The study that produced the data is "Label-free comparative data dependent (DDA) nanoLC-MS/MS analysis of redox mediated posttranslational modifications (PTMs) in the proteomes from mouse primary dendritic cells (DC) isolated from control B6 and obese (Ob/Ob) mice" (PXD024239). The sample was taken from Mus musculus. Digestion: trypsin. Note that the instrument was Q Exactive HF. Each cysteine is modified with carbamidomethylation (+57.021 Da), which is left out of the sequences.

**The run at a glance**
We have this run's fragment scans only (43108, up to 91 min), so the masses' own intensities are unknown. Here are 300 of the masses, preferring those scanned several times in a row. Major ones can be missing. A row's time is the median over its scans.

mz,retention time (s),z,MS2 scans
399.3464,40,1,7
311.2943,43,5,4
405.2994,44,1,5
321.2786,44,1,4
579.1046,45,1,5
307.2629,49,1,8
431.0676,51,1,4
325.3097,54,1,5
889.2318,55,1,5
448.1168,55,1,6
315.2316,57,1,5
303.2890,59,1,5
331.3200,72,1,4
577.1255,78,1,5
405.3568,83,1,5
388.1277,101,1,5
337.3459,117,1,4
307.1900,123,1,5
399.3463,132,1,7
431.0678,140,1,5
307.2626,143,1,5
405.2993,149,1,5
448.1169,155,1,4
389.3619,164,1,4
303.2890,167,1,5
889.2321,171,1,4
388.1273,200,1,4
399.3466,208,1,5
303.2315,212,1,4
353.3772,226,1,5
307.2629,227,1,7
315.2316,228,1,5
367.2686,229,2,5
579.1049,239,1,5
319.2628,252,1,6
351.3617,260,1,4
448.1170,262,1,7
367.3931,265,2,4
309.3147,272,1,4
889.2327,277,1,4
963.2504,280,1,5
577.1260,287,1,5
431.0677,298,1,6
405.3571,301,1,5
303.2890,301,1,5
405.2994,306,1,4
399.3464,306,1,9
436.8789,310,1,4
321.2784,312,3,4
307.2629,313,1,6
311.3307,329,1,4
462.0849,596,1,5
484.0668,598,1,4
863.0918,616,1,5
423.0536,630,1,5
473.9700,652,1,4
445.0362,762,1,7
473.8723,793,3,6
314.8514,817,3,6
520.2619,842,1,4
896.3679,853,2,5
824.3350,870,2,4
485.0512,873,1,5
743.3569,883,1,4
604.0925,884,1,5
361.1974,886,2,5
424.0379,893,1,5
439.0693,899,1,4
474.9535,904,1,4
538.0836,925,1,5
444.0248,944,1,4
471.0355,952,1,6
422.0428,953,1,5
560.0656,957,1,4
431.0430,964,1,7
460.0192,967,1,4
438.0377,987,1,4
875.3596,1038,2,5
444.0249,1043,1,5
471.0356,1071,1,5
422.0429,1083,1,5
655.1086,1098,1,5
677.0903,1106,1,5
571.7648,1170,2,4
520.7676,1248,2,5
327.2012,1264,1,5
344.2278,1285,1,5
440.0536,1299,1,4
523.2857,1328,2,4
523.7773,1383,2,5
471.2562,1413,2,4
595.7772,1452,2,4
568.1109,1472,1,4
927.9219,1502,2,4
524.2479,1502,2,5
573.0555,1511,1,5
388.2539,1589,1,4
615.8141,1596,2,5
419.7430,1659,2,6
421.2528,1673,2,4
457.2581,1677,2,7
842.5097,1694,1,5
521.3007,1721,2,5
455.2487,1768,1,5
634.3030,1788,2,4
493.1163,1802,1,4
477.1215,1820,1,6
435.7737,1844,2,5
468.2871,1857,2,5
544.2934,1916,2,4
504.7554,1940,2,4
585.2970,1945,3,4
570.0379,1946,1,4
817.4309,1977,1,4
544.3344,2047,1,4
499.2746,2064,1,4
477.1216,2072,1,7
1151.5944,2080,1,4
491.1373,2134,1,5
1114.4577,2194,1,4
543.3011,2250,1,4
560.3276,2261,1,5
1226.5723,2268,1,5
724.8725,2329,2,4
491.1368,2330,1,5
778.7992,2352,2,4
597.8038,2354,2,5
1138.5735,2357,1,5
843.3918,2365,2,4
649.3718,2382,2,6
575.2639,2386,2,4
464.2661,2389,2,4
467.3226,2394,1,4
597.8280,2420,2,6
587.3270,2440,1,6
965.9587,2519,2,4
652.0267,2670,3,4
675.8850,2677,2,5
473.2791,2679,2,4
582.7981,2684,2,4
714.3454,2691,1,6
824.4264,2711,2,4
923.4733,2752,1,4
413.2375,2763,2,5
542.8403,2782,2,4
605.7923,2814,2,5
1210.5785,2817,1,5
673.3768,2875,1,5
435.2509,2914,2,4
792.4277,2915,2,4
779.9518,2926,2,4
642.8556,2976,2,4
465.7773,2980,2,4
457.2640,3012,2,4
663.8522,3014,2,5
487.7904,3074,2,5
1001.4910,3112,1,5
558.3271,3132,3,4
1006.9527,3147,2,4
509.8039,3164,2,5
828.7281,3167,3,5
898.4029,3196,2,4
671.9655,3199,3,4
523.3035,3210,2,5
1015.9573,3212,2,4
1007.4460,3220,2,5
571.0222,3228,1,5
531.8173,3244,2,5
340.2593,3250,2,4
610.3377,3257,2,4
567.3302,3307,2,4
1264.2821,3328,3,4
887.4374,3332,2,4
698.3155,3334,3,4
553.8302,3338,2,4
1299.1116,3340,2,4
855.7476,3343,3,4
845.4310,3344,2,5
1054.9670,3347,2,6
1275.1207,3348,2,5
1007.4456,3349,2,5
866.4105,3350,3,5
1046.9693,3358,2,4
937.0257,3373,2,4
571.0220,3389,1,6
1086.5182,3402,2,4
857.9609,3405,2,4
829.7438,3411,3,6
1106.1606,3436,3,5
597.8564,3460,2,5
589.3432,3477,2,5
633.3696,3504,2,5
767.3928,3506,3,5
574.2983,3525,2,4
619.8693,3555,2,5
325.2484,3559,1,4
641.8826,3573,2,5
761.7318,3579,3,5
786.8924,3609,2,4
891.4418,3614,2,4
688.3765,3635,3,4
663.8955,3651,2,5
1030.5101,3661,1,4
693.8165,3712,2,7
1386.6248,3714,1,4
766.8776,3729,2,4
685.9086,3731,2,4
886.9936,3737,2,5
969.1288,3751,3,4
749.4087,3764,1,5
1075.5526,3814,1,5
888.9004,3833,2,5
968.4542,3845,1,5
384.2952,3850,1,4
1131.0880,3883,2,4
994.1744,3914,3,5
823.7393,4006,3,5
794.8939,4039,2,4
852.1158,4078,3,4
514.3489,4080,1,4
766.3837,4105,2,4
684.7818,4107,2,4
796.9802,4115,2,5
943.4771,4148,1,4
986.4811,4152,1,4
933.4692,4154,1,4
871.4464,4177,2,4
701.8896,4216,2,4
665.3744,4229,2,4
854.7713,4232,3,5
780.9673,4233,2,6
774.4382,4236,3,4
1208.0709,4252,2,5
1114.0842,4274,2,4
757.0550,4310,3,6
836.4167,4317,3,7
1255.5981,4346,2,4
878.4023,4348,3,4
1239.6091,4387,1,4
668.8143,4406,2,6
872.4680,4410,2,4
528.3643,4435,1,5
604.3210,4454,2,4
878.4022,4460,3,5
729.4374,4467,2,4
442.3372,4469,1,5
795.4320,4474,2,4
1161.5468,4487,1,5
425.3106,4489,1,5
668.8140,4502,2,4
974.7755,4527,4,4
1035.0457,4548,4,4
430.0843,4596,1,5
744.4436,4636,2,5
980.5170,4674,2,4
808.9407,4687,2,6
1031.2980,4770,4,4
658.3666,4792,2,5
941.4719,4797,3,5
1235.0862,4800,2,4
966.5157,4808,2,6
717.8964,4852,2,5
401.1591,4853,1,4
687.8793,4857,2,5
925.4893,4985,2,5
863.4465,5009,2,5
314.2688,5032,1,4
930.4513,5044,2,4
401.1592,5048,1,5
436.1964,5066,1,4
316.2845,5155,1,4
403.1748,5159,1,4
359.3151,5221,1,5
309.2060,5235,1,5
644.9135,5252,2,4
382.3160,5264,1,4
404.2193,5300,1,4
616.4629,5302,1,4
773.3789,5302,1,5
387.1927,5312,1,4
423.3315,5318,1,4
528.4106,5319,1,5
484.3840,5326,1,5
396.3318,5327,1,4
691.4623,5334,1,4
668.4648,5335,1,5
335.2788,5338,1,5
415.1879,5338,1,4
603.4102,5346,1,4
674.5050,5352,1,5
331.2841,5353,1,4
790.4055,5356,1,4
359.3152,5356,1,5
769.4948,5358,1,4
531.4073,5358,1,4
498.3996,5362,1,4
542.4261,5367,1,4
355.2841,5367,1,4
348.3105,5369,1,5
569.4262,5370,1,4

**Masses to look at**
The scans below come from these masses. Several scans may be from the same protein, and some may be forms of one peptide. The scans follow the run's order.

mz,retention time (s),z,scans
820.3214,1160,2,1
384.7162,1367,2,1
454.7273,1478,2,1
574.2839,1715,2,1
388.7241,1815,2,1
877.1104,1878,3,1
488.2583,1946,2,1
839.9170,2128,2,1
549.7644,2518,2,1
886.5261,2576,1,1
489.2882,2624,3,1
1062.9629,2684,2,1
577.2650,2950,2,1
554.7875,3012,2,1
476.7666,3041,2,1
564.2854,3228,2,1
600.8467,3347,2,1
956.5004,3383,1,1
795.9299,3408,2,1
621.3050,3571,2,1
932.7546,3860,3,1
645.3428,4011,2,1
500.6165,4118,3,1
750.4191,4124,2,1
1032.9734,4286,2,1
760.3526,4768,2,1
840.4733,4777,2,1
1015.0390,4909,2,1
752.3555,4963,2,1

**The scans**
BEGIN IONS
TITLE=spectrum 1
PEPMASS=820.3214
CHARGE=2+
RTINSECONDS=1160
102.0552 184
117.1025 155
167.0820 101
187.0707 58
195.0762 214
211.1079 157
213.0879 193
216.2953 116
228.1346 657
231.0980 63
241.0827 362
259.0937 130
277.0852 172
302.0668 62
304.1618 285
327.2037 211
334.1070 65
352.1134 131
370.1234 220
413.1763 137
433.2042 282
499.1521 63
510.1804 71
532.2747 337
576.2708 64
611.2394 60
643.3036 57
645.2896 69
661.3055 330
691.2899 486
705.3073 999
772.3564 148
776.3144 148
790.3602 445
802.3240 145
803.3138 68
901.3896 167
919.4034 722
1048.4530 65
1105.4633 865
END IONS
Peptide: EEEM(ox)GEEEEVERE
Match probability: 99%
Not ruled out: none found
Marked peaks:
304.16: y2
433.20: y3
532.27: y4
790.36: y6
919.40: y7
1048.45: y8
1105.46: y9
259.09: b2
643.30: y5-H2O
772.36: y6-H2O
901.39: y7-H2O
241.08: b2-H2O
370.12: b3-H2O
102.06: a1
231.10: a2
187.07: internal GE
277.09: internal EM(ox)
334.11: internal EM(ox)G

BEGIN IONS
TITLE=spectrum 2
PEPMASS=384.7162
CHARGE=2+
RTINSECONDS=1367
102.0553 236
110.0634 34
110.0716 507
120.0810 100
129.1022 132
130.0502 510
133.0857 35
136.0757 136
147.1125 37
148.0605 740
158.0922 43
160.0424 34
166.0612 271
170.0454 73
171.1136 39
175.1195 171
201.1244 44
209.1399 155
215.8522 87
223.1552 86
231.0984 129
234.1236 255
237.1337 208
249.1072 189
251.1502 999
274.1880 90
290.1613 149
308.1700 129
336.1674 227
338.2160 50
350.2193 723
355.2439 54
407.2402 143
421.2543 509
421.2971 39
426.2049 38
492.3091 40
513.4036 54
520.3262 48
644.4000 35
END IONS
Peptide: IHVAVTE
Match probability: 98%
Not ruled out: none found
Marked peaks:
148.06: y1
249.11: y2
251.15: b2
350.22: b3
421.25: b4
520.33: b5
130.05: y1-H2O
231.10: y2-H2O
223.16: a2
171.11: internal VA
201.12: internal VT
209.14: internal HV-CO
237.13: internal HV
308.17: internal HVA
407.24: internal HVAV
102.06: E immonium
110.07: H immonium

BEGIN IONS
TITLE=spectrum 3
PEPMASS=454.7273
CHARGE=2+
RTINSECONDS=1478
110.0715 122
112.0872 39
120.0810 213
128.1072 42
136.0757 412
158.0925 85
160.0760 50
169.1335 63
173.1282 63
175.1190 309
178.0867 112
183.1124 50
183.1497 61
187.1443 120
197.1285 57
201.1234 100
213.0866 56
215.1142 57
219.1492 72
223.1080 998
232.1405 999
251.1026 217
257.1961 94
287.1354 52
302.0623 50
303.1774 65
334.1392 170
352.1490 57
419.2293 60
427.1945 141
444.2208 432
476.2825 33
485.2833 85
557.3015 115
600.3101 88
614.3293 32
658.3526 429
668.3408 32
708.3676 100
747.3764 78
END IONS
Peptide: SYTLPDGR
Match probability: 99%
Not ruled out: none found
Marked peaks:
175.12: y1
232.14: y2
444.22: y4
557.30: y5
658.35: y6
251.10: b2
352.15: b3
158.09: y1-NH3
215.11: y2-NH3
427.19: y4-NH3
334.14: b3-H2O
223.11: a2
213.09: internal PD
112.09: R-NH3 immonium
136.08: Y immonium

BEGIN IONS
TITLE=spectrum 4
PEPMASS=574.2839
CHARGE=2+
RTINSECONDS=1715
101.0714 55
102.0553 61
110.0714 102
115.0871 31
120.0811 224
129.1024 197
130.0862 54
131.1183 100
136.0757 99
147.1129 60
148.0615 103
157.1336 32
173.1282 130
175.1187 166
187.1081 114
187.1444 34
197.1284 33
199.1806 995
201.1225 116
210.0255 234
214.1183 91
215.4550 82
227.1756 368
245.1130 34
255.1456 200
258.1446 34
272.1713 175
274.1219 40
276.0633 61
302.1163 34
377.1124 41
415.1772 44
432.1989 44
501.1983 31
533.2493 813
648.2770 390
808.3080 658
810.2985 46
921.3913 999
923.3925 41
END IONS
Peptide: IILCDTCPR
Match probability: 99%
Not ruled out: none found
Marked peaks:
175.12: y1
272.17: y2
432.20: y3
533.25: y4
648.28: y5
808.31: y6
921.39: y7
227.18: b2
255.15: y2-NH3
415.18: y3-NH3
199.18: a2
274.12: internal LC
276.06: internal CD
377.11: internal CDT

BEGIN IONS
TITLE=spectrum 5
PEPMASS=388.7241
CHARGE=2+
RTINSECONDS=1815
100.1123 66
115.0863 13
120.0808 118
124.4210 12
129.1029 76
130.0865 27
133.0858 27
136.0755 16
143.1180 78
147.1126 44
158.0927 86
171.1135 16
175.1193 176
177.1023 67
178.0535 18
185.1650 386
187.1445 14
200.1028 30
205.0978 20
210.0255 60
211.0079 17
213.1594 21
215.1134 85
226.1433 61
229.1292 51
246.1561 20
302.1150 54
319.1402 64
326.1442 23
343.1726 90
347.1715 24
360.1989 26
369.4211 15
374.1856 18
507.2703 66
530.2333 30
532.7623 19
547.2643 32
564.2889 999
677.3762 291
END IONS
Peptide: VLGFNAR
Match probability: 99%
Not ruled out: none found
Marked peaks:
175.12: y1
246.16: y2
360.20: y3
507.27: y4
564.29: y5
677.38: y6
213.16: b2
158.09: y1-NH3
229.13: y2-NH3
343.17: y3-NH3
547.26: y5-NH3
185.17: a2
143.12: internal LG-CO
171.11: internal LG
177.10: internal GF-CO
205.10: internal GF
319.14: internal GFN
120.08: F immonium

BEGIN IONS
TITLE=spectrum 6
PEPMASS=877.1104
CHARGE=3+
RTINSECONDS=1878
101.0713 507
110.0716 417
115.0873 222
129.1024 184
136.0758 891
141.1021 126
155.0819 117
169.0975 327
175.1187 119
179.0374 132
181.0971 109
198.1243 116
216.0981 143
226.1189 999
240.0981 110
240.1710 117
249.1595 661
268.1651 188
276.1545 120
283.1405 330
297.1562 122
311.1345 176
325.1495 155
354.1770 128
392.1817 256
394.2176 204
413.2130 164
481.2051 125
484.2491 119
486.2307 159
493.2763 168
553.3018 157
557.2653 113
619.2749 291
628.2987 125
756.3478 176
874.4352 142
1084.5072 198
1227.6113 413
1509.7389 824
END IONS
Peptide: ASQQAAAPQPAVPGQPQQGSFVAHKE
Match probability: 90%
Not ruled out: none found
Marked peaks:
276.15: y2
413.21: y3
484.25: y4
874.44: y8
1227.61: y11
1509.74: y14
486.23: b5
557.27: b6
628.30: b7
268.17: internal PAV
283.14: internal PGQ
297.16: internal APQ
354.18: internal QPQ
493.28: internal PQPAV
101.07: Q immonium
110.07: H immonium

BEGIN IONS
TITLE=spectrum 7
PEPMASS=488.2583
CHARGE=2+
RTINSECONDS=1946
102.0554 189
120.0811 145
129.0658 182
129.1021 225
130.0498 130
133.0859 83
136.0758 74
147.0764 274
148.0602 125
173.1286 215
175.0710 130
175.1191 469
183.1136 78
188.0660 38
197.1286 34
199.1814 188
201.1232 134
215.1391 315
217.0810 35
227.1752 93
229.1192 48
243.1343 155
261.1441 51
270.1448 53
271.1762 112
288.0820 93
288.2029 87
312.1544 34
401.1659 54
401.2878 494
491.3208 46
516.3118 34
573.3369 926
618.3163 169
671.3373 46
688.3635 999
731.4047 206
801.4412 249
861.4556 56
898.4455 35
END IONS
Peptide: SSLDGDIIR
Match probability: 99%
Not ruled out: none found
Marked peaks:
175.12: y1
288.20: y2
401.29: y3
516.31: y4
573.34: y5
688.36: y6
801.44: y7
175.07: b2
271.18: y2-NH3
671.34: y6-NH3
270.14: b3-H2O
147.08: a2
173.13: internal SL-CO
183.11: internal SL-H2O
199.18: internal II-CO
201.12: internal SL
227.18: internal II
229.12: internal LD
288.08: internal DGD
401.17: internal LDGD

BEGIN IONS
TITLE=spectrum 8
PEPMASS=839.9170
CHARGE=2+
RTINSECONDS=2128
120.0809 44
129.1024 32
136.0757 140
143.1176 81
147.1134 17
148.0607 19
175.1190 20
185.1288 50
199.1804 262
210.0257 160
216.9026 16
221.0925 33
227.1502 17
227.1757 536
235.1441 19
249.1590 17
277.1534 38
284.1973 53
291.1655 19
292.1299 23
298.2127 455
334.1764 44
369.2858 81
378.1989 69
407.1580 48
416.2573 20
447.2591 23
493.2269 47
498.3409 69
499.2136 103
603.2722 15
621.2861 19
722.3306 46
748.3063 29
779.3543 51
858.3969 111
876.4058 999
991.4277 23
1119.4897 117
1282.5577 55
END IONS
Peptide: LLAVYGADPGTQDSSGK
Match probability: 99%
Not ruled out: none found
Marked peaks:
147.11: y1
291.17: y3
378.20: y4
493.23: y5
621.29: y6
722.33: y7
779.35: y8
876.41: y9
991.43: y10
1119.49: y12
1282.56: y13
227.18: b2
298.21: b3
129.10: y1-H2O
603.27: y6-H2O
858.40: y9-H2O
199.18: a2
185.13: internal LA
221.09: internal YG
284.20: internal LAV
292.13: internal YGA
334.18: internal AVY
407.16: internal YGAD
447.26: internal LAVY
499.21: internal PGTQD
136.08: Y immonium

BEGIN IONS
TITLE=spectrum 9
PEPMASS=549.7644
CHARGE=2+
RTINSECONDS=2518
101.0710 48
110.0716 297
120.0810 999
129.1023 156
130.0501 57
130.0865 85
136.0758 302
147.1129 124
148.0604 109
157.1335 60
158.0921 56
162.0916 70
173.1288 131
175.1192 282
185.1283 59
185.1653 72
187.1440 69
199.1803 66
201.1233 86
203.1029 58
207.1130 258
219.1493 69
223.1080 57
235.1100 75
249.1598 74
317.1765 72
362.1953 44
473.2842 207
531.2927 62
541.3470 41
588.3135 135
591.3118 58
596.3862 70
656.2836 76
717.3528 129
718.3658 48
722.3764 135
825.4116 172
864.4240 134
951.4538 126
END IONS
Peptide: FSFEDNAIR
Match probability: 99%
Not ruled out: none found
Marked peaks:
175.12: y1
473.28: y4
588.31: y5
717.35: y6
864.42: y7
951.45: y8
235.11: b2
158.09: y1-NH3
207.11: a2
157.13: internal AI-CO
185.13: internal AI
120.08: F immonium

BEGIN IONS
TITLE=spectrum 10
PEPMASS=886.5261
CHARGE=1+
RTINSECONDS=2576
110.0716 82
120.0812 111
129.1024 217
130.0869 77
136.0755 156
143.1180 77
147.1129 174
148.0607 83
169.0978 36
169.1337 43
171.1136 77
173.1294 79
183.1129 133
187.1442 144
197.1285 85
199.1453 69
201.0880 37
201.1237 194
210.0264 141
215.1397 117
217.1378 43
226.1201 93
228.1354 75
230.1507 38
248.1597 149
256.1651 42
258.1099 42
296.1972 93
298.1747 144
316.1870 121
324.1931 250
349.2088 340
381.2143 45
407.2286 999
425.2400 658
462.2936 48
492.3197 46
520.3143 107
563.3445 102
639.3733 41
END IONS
Peptide: (pyro)-QLVTITTK
Match probability: 99%
Not ruled out: none found
Marked peaks:
147.11: y1
248.16: y2
349.21: y3
462.29: y4
563.34: y5
324.19: b3
425.24: b4
639.37: b6
129.10: y1-H2O
230.15: y2-H2O
407.23: b4-H2O
520.31: b5-H2O
197.13: a2
296.20: a3
173.13: internal VT-CO
183.11: internal VT-H2O
187.14: internal TI-CO
201.12: internal VT
215.14: internal TI
298.17: internal TIT-H2O
316.19: internal TIT

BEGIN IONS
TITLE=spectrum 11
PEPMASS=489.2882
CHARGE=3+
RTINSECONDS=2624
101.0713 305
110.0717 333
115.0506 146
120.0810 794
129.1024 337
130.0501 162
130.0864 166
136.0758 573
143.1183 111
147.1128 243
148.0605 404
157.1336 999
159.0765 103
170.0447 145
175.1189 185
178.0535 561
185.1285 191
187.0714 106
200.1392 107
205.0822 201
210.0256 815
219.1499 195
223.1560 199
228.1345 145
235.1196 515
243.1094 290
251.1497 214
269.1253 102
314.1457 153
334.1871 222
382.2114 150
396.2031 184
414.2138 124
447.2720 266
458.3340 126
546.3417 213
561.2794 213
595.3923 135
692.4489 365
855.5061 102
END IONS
Peptide: ALGGQALYPHVLVK
Match probability: 90%
Not ruled out: none found
Marked peaks:
147.11: y1
458.33: y4
595.39: y5
692.45: y6
855.51: y7
185.13: b2
129.10: y1-H2O
130.09: y1-NH3
157.13: a2
228.13: internal LGG
243.11: internal GGQ
314.15: internal GGQA
334.19: internal PHV
447.27: internal PHVL
546.34: internal PHVLV
101.07: Q immonium
110.07: H immonium
136.08: Y immonium

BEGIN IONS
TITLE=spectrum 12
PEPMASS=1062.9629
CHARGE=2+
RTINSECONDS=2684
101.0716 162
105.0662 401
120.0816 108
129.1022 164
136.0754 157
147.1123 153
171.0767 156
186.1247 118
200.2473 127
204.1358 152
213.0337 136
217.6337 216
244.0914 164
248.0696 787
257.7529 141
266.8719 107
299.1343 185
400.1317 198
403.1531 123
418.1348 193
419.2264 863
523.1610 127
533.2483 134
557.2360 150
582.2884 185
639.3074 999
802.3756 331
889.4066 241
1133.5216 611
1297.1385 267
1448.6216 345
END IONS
Peptide: SCSTQLGEEPFSYGYGGTGK
Match probability: 99%
Not ruled out: none found
Marked peaks:
147.11: y1
204.14: y2
419.23: y5
582.29: y6
639.31: y7
802.38: y8
889.41: y9
1133.52: y11
1448.62: y14
248.07: b2
129.10: y1-H2O
186.12: y2-H2O
418.13: b4-H2O
101.07: Q immonium
120.08: F immonium
136.08: Y immonium

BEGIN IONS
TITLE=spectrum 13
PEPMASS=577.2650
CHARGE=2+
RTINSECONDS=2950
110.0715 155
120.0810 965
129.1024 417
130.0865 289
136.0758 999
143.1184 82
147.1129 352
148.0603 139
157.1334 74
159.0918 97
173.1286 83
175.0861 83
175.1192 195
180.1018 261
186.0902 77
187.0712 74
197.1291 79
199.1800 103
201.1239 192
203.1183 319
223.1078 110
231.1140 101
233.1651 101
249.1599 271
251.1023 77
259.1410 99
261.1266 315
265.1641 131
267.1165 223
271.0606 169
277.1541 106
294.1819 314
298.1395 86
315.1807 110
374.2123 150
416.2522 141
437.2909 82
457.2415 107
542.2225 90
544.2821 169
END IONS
Peptide: M(ox)FDSLSYFK
Match probability: 99%
Not ruled out: none found
Marked peaks:
147.11: y1
294.18: y2
457.24: y3
544.28: y4
129.10: y1-H2O
130.09: y1-NH3
277.15: y2-NH3
231.11: b2-CH4SO
267.12: a2
173.13: internal SL-CO
201.12: internal SL
223.11: internal SY-CO
251.10: internal SY
120.08: F immonium
136.08: Y immonium

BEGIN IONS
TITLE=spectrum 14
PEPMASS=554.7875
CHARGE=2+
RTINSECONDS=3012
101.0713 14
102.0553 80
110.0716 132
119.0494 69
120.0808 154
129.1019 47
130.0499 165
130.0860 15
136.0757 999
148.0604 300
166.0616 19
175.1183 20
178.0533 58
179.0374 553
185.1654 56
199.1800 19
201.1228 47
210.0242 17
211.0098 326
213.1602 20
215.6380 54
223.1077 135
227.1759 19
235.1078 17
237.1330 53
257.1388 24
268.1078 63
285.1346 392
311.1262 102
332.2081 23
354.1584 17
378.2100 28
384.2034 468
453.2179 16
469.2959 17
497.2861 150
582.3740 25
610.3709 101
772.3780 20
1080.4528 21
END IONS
Peptide: FHVLLTSYE
Match probability: 99%
Not ruled out: none found
Marked peaks:
148.06: y1
311.13: y2
285.13: b2
384.20: b3
497.29: b4
610.37: b5
130.05: y1-H2O
257.14: a2
469.30: a4
582.37: a5
185.17: internal VL-CO
199.18: internal LL-CO
213.16: internal VL
227.18: internal LL
237.13: internal HV
102.06: E immonium
110.07: H immonium
120.08: F immonium
136.08: Y immonium

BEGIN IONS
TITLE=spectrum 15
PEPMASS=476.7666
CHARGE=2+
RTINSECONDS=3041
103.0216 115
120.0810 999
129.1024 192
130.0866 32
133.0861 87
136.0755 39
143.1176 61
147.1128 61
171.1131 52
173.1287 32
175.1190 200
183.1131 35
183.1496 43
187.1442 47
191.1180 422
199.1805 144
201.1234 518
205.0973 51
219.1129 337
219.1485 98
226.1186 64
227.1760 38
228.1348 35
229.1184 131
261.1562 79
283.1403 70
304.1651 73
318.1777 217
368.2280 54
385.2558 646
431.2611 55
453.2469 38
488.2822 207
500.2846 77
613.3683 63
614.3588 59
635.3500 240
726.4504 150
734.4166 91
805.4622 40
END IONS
Peptide: FAVFGLGNK
Match probability: 99%
Not ruled out: none found
Marked peaks:
147.11: y1
261.16: y2
431.26: y4
488.28: y5
734.42: y7
805.46: y8
219.11: b2
318.18: b3
635.35: b6
129.10: y1-H2O
130.09: y1-NH3
191.12: a2
143.12: internal AV-CO
171.11: internal AV
205.10: internal FG
228.13: internal GLG
304.17: internal VFG
120.08: F immonium

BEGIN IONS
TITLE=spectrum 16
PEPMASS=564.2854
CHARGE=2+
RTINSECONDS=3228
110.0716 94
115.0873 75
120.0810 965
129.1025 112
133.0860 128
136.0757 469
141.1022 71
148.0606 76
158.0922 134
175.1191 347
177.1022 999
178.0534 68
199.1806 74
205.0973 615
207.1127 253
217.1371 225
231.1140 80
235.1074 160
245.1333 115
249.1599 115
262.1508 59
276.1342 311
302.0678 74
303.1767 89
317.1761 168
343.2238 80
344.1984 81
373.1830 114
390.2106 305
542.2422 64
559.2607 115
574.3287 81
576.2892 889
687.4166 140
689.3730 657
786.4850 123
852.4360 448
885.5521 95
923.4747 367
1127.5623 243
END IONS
Peptide: GFAYLWSGAR
Match probability: 99%
Not ruled out: none found
Marked peaks:
175.12: y1
303.18: y3
390.21: y4
576.29: y5
689.37: y6
852.44: y7
923.47: y8
205.10: b2
276.13: b3
158.09: y1-NH3
373.18: y4-NH3
559.26: y5-NH3
177.10: a2
1127.56: p
207.11: internal AY-CO
235.11: internal AY
120.08: F immonium
136.08: Y immonium

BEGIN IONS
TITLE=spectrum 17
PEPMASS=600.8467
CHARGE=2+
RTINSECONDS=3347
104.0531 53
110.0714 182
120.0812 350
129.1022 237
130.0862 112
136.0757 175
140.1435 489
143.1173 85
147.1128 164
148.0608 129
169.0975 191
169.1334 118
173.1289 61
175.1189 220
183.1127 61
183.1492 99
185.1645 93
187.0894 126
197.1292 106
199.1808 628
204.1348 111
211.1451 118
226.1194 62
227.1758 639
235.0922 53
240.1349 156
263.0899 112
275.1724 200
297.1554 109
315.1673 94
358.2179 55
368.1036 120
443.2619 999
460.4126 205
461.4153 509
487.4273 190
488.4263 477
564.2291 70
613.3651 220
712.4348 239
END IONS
Peptide: ILMMVGLPAAGK
Match probability: 99%
Not ruled out: none found
Marked peaks:
147.11: y1
204.13: y2
275.17: y3
443.26: y5
613.37: y7
712.43: y8
227.18: b2
358.22: b3
129.10: y1-H2O
130.09: y1-NH3
199.18: a2
169.10: internal PA
183.15: internal LP-CO
211.15: internal LP
235.09: internal MM-CO
240.13: internal PAA
263.09: internal MM
297.16: internal PAAG
104.05: M immonium

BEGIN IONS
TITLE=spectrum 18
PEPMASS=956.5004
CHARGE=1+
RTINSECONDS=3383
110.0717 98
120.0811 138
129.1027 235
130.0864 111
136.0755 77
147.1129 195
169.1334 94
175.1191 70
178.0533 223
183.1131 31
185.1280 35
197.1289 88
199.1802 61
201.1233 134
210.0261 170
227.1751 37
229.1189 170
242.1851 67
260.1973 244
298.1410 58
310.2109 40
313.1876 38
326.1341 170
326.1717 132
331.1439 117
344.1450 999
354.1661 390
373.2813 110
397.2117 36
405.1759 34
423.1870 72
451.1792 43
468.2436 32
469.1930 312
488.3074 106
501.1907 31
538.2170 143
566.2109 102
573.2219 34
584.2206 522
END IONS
Peptide: (pyro)-QELDDILK
Match probability: 90%
Not ruled out: none found
Marked peaks:
147.11: y1
260.20: y2
373.28: y3
488.31: y4
354.17: b3
469.19: b4
584.22: b5
129.10: y1-H2O
242.19: y2-H2O
451.18: b4-H2O
566.21: b5-H2O
326.17: a3
344.15: internal LDD

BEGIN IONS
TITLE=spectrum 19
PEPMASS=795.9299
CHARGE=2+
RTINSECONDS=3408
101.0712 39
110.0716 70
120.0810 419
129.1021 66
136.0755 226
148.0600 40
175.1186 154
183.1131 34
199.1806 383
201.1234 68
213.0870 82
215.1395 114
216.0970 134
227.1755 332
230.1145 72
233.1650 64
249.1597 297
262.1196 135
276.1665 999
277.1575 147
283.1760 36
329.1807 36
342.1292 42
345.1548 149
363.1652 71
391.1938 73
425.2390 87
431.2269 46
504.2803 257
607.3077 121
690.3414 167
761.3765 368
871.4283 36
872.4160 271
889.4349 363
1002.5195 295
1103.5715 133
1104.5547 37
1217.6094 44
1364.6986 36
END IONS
Peptide: LLFNTIQAADIDTR
Match probability: 99%
Not ruled out: none found
Marked peaks:
175.12: y1
276.17: y2
391.19: y3
504.28: y4
690.34: y6
761.38: y7
889.43: y8
1002.52: y9
1103.57: y10
1217.61: y11
227.18: b2
871.43: y8-H2O
872.42: y8-NH3
199.18: a2
215.14: internal TI
216.10: internal NT
262.12: internal FN
329.18: internal NTI
345.15: internal FNT-H2O
363.17: internal FNT
101.07: Q immonium
120.08: F immonium

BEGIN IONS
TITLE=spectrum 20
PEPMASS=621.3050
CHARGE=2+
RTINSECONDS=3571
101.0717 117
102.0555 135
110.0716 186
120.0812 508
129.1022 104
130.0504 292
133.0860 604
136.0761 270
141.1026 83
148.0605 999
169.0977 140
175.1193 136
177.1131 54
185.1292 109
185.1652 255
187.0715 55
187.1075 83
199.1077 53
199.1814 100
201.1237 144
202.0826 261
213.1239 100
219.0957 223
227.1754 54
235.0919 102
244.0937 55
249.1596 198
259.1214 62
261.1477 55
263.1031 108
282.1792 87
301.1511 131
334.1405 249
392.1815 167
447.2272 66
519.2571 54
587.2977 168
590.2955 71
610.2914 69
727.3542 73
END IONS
Peptide: no confident match

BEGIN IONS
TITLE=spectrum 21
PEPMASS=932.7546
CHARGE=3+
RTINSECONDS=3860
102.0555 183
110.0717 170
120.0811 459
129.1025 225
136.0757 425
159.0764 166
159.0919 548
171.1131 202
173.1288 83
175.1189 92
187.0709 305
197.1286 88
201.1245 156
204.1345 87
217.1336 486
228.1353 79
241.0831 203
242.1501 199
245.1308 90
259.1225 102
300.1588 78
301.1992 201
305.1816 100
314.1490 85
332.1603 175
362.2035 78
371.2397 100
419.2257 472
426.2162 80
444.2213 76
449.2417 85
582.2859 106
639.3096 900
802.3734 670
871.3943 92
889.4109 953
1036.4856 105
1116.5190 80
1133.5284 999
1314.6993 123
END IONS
Against scan 12, this peptide measures about 671.33 Da heavier. Recurring here: that scan's y2, y5, y6, y7, y8, y9 and y11.
Peptide: IGWSLDSCSTQLGEEPFSYGYGGTGK
Match probability: 90%
Not ruled out: none found
Marked peaks:
204.13: y2
305.18: y3
362.20: y4
419.23: y5
582.29: y6
639.31: y7
802.37: y8
889.41: y9
1133.53: y11
171.11: b2
444.22: b4
129.10: y1-H2O
871.39: y9-H2O
426.22: b4-H2O
159.08: internal GT
173.13: internal SL-CO
187.07: internal GE
201.12: internal SL
217.13: internal PF-CO
242.15: internal QL
245.13: internal PF
314.15: internal PFS-H2O
332.16: internal PFS
102.06: E immonium
120.08: F immonium
136.08: Y immonium
159.09: W immonium

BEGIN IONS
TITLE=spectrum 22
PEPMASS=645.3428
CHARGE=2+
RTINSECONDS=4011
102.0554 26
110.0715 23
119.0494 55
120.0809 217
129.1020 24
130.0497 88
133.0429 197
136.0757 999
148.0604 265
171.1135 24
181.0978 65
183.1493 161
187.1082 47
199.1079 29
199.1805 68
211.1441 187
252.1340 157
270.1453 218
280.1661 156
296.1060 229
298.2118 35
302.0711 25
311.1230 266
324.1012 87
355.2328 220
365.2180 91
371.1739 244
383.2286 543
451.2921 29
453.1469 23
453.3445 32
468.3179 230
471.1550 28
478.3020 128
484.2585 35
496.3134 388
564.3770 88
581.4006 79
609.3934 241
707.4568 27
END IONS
Peptide: LPTAIIPLCYE
Match probability: 99%
Not ruled out: none found
Marked peaks:
148.06: y1
311.12: y2
471.16: y3
211.14: b2
383.23: b4
496.31: b5
609.39: b6
130.05: y1-H2O
453.15: y3-H2O
365.22: b4-H2O
478.30: b5-H2O
183.15: a2
355.23: a4
468.32: a5
581.40: a6
171.11: internal PT-CO
181.10: internal PT-H2O
199.11: internal PT
252.13: internal PTA-H2O
270.15: internal PTA
296.11: internal CY-CO
298.21: internal AII
324.10: internal CY
371.17: internal PLC
484.26: internal IPLC
102.06: E immonium
133.04: C(cam) immonium
136.08: Y immonium

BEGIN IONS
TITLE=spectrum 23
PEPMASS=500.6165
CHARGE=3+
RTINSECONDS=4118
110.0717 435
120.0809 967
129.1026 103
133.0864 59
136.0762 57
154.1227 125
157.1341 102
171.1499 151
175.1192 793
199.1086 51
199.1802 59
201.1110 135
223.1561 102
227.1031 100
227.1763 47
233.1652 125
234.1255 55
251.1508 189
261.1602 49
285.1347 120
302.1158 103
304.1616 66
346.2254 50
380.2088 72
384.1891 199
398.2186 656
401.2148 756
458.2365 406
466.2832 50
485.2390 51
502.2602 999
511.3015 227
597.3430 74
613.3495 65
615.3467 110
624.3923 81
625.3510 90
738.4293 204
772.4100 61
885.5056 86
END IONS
Peptide: LFHLLNFLTPER
Match probability: 99%
Not ruled out: none found
Marked peaks:
175.12: y1
304.16: y2
401.21: y3
201.11: y3^2
502.26: y4
615.35: y5
261.16: b2
398.22: b3
511.30: b4
624.39: b5
738.43: b6
885.51: b7
384.19: y3-NH3
485.24: y4-NH3
380.21: b3-H2O
233.17: a2
199.11: internal TP
199.18: internal LL-CO
223.16: internal HL-CO
227.10: internal PE
227.18: internal LL
251.15: internal HL
285.13: internal FH
110.07: H immonium
120.08: F immonium

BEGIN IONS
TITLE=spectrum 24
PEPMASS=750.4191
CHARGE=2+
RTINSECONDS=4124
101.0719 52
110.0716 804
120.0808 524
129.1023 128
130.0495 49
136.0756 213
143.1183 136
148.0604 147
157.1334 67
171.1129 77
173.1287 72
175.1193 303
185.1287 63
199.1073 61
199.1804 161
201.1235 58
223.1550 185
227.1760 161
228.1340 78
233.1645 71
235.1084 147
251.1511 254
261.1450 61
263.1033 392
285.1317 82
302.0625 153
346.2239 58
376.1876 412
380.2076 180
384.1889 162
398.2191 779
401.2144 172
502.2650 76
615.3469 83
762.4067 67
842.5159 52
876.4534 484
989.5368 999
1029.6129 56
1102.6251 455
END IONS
Same neutral mass as scan 23, in a different charge state and at about the same time. The peaks in common include scan 23's b3, y1, y3, y4 and y5.
Peptide: LFHLLNFLTPER
Match probability: 99%
Not ruled out: none found
Marked peaks:
175.12: y1
401.21: y3
502.27: y4
615.35: y5
762.41: y6
876.45: y7
989.54: y8
1102.63: y9
398.22: b3
384.19: y3-NH3
380.21: b3-H2O
233.16: a2
171.11: internal TP-CO
199.11: internal TP
199.18: internal LL-CO
223.16: internal HL-CO
227.18: internal LL
228.13: internal LN
251.15: internal HL
110.07: H immonium
120.08: F immonium

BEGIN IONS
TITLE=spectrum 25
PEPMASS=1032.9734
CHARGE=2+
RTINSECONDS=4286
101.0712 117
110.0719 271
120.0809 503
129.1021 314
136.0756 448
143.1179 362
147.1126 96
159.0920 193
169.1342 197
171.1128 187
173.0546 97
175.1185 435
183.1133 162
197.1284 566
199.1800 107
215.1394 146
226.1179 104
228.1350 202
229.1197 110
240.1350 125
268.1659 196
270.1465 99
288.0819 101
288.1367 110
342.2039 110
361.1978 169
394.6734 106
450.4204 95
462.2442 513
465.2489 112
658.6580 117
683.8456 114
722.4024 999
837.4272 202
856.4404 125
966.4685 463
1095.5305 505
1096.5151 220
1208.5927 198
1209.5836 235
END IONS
Peptide: LGLGDDDGNLEEDFITWR
Match probability: 90%
Not ruled out: none found
Marked peaks:
175.12: y1
361.20: y2
462.24: y3
722.40: y5
837.43: y6
966.47: y7
1208.59: y9
171.11: b2
143.12: a2
173.05: internal GD
197.13: internal IT-H2O
215.14: internal IT
228.14: internal NL
288.08: internal GDD
288.14: internal TW
120.08: F immonium
159.09: W immonium

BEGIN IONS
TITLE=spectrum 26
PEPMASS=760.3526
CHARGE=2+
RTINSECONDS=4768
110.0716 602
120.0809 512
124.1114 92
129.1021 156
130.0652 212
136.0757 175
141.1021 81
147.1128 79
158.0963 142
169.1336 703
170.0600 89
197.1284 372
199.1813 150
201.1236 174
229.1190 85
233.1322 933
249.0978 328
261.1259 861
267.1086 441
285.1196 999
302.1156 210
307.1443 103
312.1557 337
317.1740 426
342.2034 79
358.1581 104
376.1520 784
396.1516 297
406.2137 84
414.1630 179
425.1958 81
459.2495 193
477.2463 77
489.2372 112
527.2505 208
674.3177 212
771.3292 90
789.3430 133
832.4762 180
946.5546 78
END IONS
Peptide: M(ox)LDLLEDFLEHE
Match probability: 99%
Not ruled out: none found
Marked peaks:
285.12: y2
414.16: y3
527.25: y4
674.32: y5
789.34: y6
261.13: b2
376.15: b3
489.24: b4
267.11: y2-H2O
396.15: y3-H2O
771.33: y6-H2O
197.13: b2-CH4SO
312.16: b3-CH4SO
233.13: a2
201.12: internal LD-CO
229.12: internal LD
342.20: internal LDL
110.07: H immonium
120.08: F immonium

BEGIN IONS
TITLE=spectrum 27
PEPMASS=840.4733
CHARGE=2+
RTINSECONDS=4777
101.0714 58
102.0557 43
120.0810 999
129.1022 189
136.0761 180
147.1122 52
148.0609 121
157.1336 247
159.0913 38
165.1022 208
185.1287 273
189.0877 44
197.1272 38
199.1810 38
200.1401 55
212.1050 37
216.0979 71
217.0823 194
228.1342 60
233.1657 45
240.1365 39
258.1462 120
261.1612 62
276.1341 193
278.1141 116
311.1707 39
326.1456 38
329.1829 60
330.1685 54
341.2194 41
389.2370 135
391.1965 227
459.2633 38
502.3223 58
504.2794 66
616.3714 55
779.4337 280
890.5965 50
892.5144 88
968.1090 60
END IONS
Peptide: ALFQTNLIYNLLEK
Match probability: 99%
Not ruled out: none found
Marked peaks:
147.11: y1
389.24: y3
502.32: y4
616.37: y5
779.43: y6
892.51: y7
185.13: b2
129.10: y1-H2O
258.15: y2-H2O
157.13: a2
200.14: internal NL-CO
216.10: internal TN
228.13: internal NL
233.17: internal LF-CO
261.16: internal LF
276.13: internal FQ
278.11: internal YN
311.17: internal TNL-H2O
329.18: internal TNL
341.22: internal NLI
391.20: internal IYN
504.28: internal NLIY
101.07: Q immonium
102.06: E immonium
120.08: F immonium
136.08: Y immonium

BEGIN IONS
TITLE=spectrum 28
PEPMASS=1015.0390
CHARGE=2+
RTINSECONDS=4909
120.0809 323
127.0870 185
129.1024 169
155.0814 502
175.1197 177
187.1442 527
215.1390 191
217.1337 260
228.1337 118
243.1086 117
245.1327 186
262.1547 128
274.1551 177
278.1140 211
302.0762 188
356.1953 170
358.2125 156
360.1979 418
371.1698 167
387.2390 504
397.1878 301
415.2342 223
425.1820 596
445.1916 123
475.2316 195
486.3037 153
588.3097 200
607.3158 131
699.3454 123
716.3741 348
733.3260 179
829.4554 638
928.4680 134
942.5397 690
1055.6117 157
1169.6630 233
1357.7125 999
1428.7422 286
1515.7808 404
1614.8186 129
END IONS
Peptide: GPFLVSAPLSTIINWERE
Match probability: 90%
Not ruled out: none found
Marked peaks:
733.33: y5
1357.71: y11
1428.74: y12
1515.78: y13
155.08: b2
415.23: b4
127.09: a2
274.16: a3
387.24: a4
358.21: internal PFL
120.08: F immonium

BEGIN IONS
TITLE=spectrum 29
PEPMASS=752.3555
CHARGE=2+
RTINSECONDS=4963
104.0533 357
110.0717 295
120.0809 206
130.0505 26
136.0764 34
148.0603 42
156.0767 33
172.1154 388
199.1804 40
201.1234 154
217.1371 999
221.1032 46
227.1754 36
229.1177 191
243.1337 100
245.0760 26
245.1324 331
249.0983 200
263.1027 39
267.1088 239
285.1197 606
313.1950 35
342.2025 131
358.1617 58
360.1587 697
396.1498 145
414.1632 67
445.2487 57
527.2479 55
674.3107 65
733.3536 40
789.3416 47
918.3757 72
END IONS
Compared with scan 26, this peptide measures about 15.99 Da lighter. Recurring here: that scan's y2, y3, y4, y5 and y6. Shifted by that mass: that scan's b2 to 245.13, b3 to 360.16.
Peptide: MLDLLEDFLEHE
Match probability: 99%
Not ruled out: none found
Marked peaks:
148.06: y1
285.12: y2
414.16: y3
527.25: y4
674.31: y5
789.34: y6
918.38: y7
245.13: b2
360.16: b3
130.05: y1-H2O
267.11: y2-H2O
396.15: y3-H2O
217.14: a2
199.18: internal LL-CO
201.12: internal LD-CO
227.18: internal LL
229.12: internal LD
243.13: internal LE
245.08: internal ED
263.10: internal DF
342.20: internal LDL
358.16: internal LED
104.05: M immonium
110.07: H immonium
120.08: F immonium

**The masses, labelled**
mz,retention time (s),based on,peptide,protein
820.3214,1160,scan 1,EEEM(ox)GEEEEVERE,Chd4
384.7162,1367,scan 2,IHVAVTE,Git2
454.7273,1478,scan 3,SYTLPDGR,Actr2
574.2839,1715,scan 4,IILCDTCPR,Chd4 (or a close relative)
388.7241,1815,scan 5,VLGFNAR,Chd4 (or a close relative)
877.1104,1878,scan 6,ASQQAAAPQPAVPGQPQQGSFVAHKE,Zc3h18
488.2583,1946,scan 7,SSLDGDIIR,Lnpep
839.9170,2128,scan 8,LLAVYGADPGTQDSSGK,Git2
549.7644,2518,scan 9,FSFEDNAIR,Chd4 (or a close relative)
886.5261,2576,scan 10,(pyro)-QLVTITTK,Git2
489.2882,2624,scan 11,ALGGQALYPHVLVK,Hnrnpul1
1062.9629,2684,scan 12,SCSTQLGEEPFSYGYGGTGK,Hnrnpul1
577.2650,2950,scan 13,M(ox)FDSLSYFK,Lnpep
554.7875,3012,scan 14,FHVLLTSYE,Chd4 (or a close relative)
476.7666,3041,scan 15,FAVFGLGNK,Por
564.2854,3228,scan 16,GFAYLWSGAR,Hnrnpul1
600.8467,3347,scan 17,ILMMVGLPAAGK,Hnrnpul1
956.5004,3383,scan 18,(pyro)-QELDDILK,Chd4 (or a close relative)
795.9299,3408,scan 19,LLFNTIQAADIDTR,Actr2
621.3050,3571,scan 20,unlabelled,-
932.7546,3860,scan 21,IGWSLDSCSTQLGEEPFSYGYGGTGK,Hnrnpul1
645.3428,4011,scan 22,LPTAIIPLCYE,Lnpep
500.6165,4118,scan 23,LFHLLNFLTPER,Chd4 (or a close relative)
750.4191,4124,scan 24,LFHLLNFLTPER,Chd4 (or a close relative)
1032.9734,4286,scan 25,LGLGDDDGNLEEDFITWR,Por
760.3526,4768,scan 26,M(ox)LDLLEDFLEHE,Chd4
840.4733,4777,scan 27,ALFQTNLIYNLLEK,Lnpep
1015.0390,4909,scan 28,GPFLVSAPLSTIINWERE,Chd4
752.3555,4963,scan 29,MLDLLEDFLEHE,Chd4

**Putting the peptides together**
- Scans 1, 4, 5, 9, 14, 18, 23, 24, 26, 28 and 29: 9 peptides of Chromodomain-helicase-DNA-binding protein 4 (Chd4, Q6PDQ2). These scans cover residues 375-383, 769-786, 814-822, 838-846, 905-916, 1071-1082, 1206-1213, 1282-1294 and 1406-1412 of its 1915 residues. 6 of the peptides could also come from a close relative.
- Scans 2, 8 and 10: 3 peptides of ARF GTPase-activating protein GIT2 (Git2, Q9JLQ2). These scans cover residues 185-201, 625-631 and 697-704 of its 708 residues.
- Scans 3 and 19: 2 peptides of Actin-related protein 2 (Actr2, P61161). These scans cover residues 243-250 and 281-294 of its 394 residues.
- Scans 7, 13, 22 and 27: 4 peptides of Leucyl-cystinyl aminopeptidase (Lnpep, Q8C129). These scans cover residues 168-178, 543-551, 768-781 and 912-920 of its 1025 residues.
- Scans 11, 12, 16, 17 and 21: 5 peptides of Heterogeneous nuclear ribonucleoprotein U-like protein 1 (Hnrnpul1, Q8VDM6). These scans cover residues 239-248, 285-310, 363-376 and 424-435 of its 859 residues.
- Scans 15 and 25: 2 peptides of NADPH--cytochrome P450 reductase (Por, P37040). These scans cover residues 168-176 and 203-220 of its 678 residues.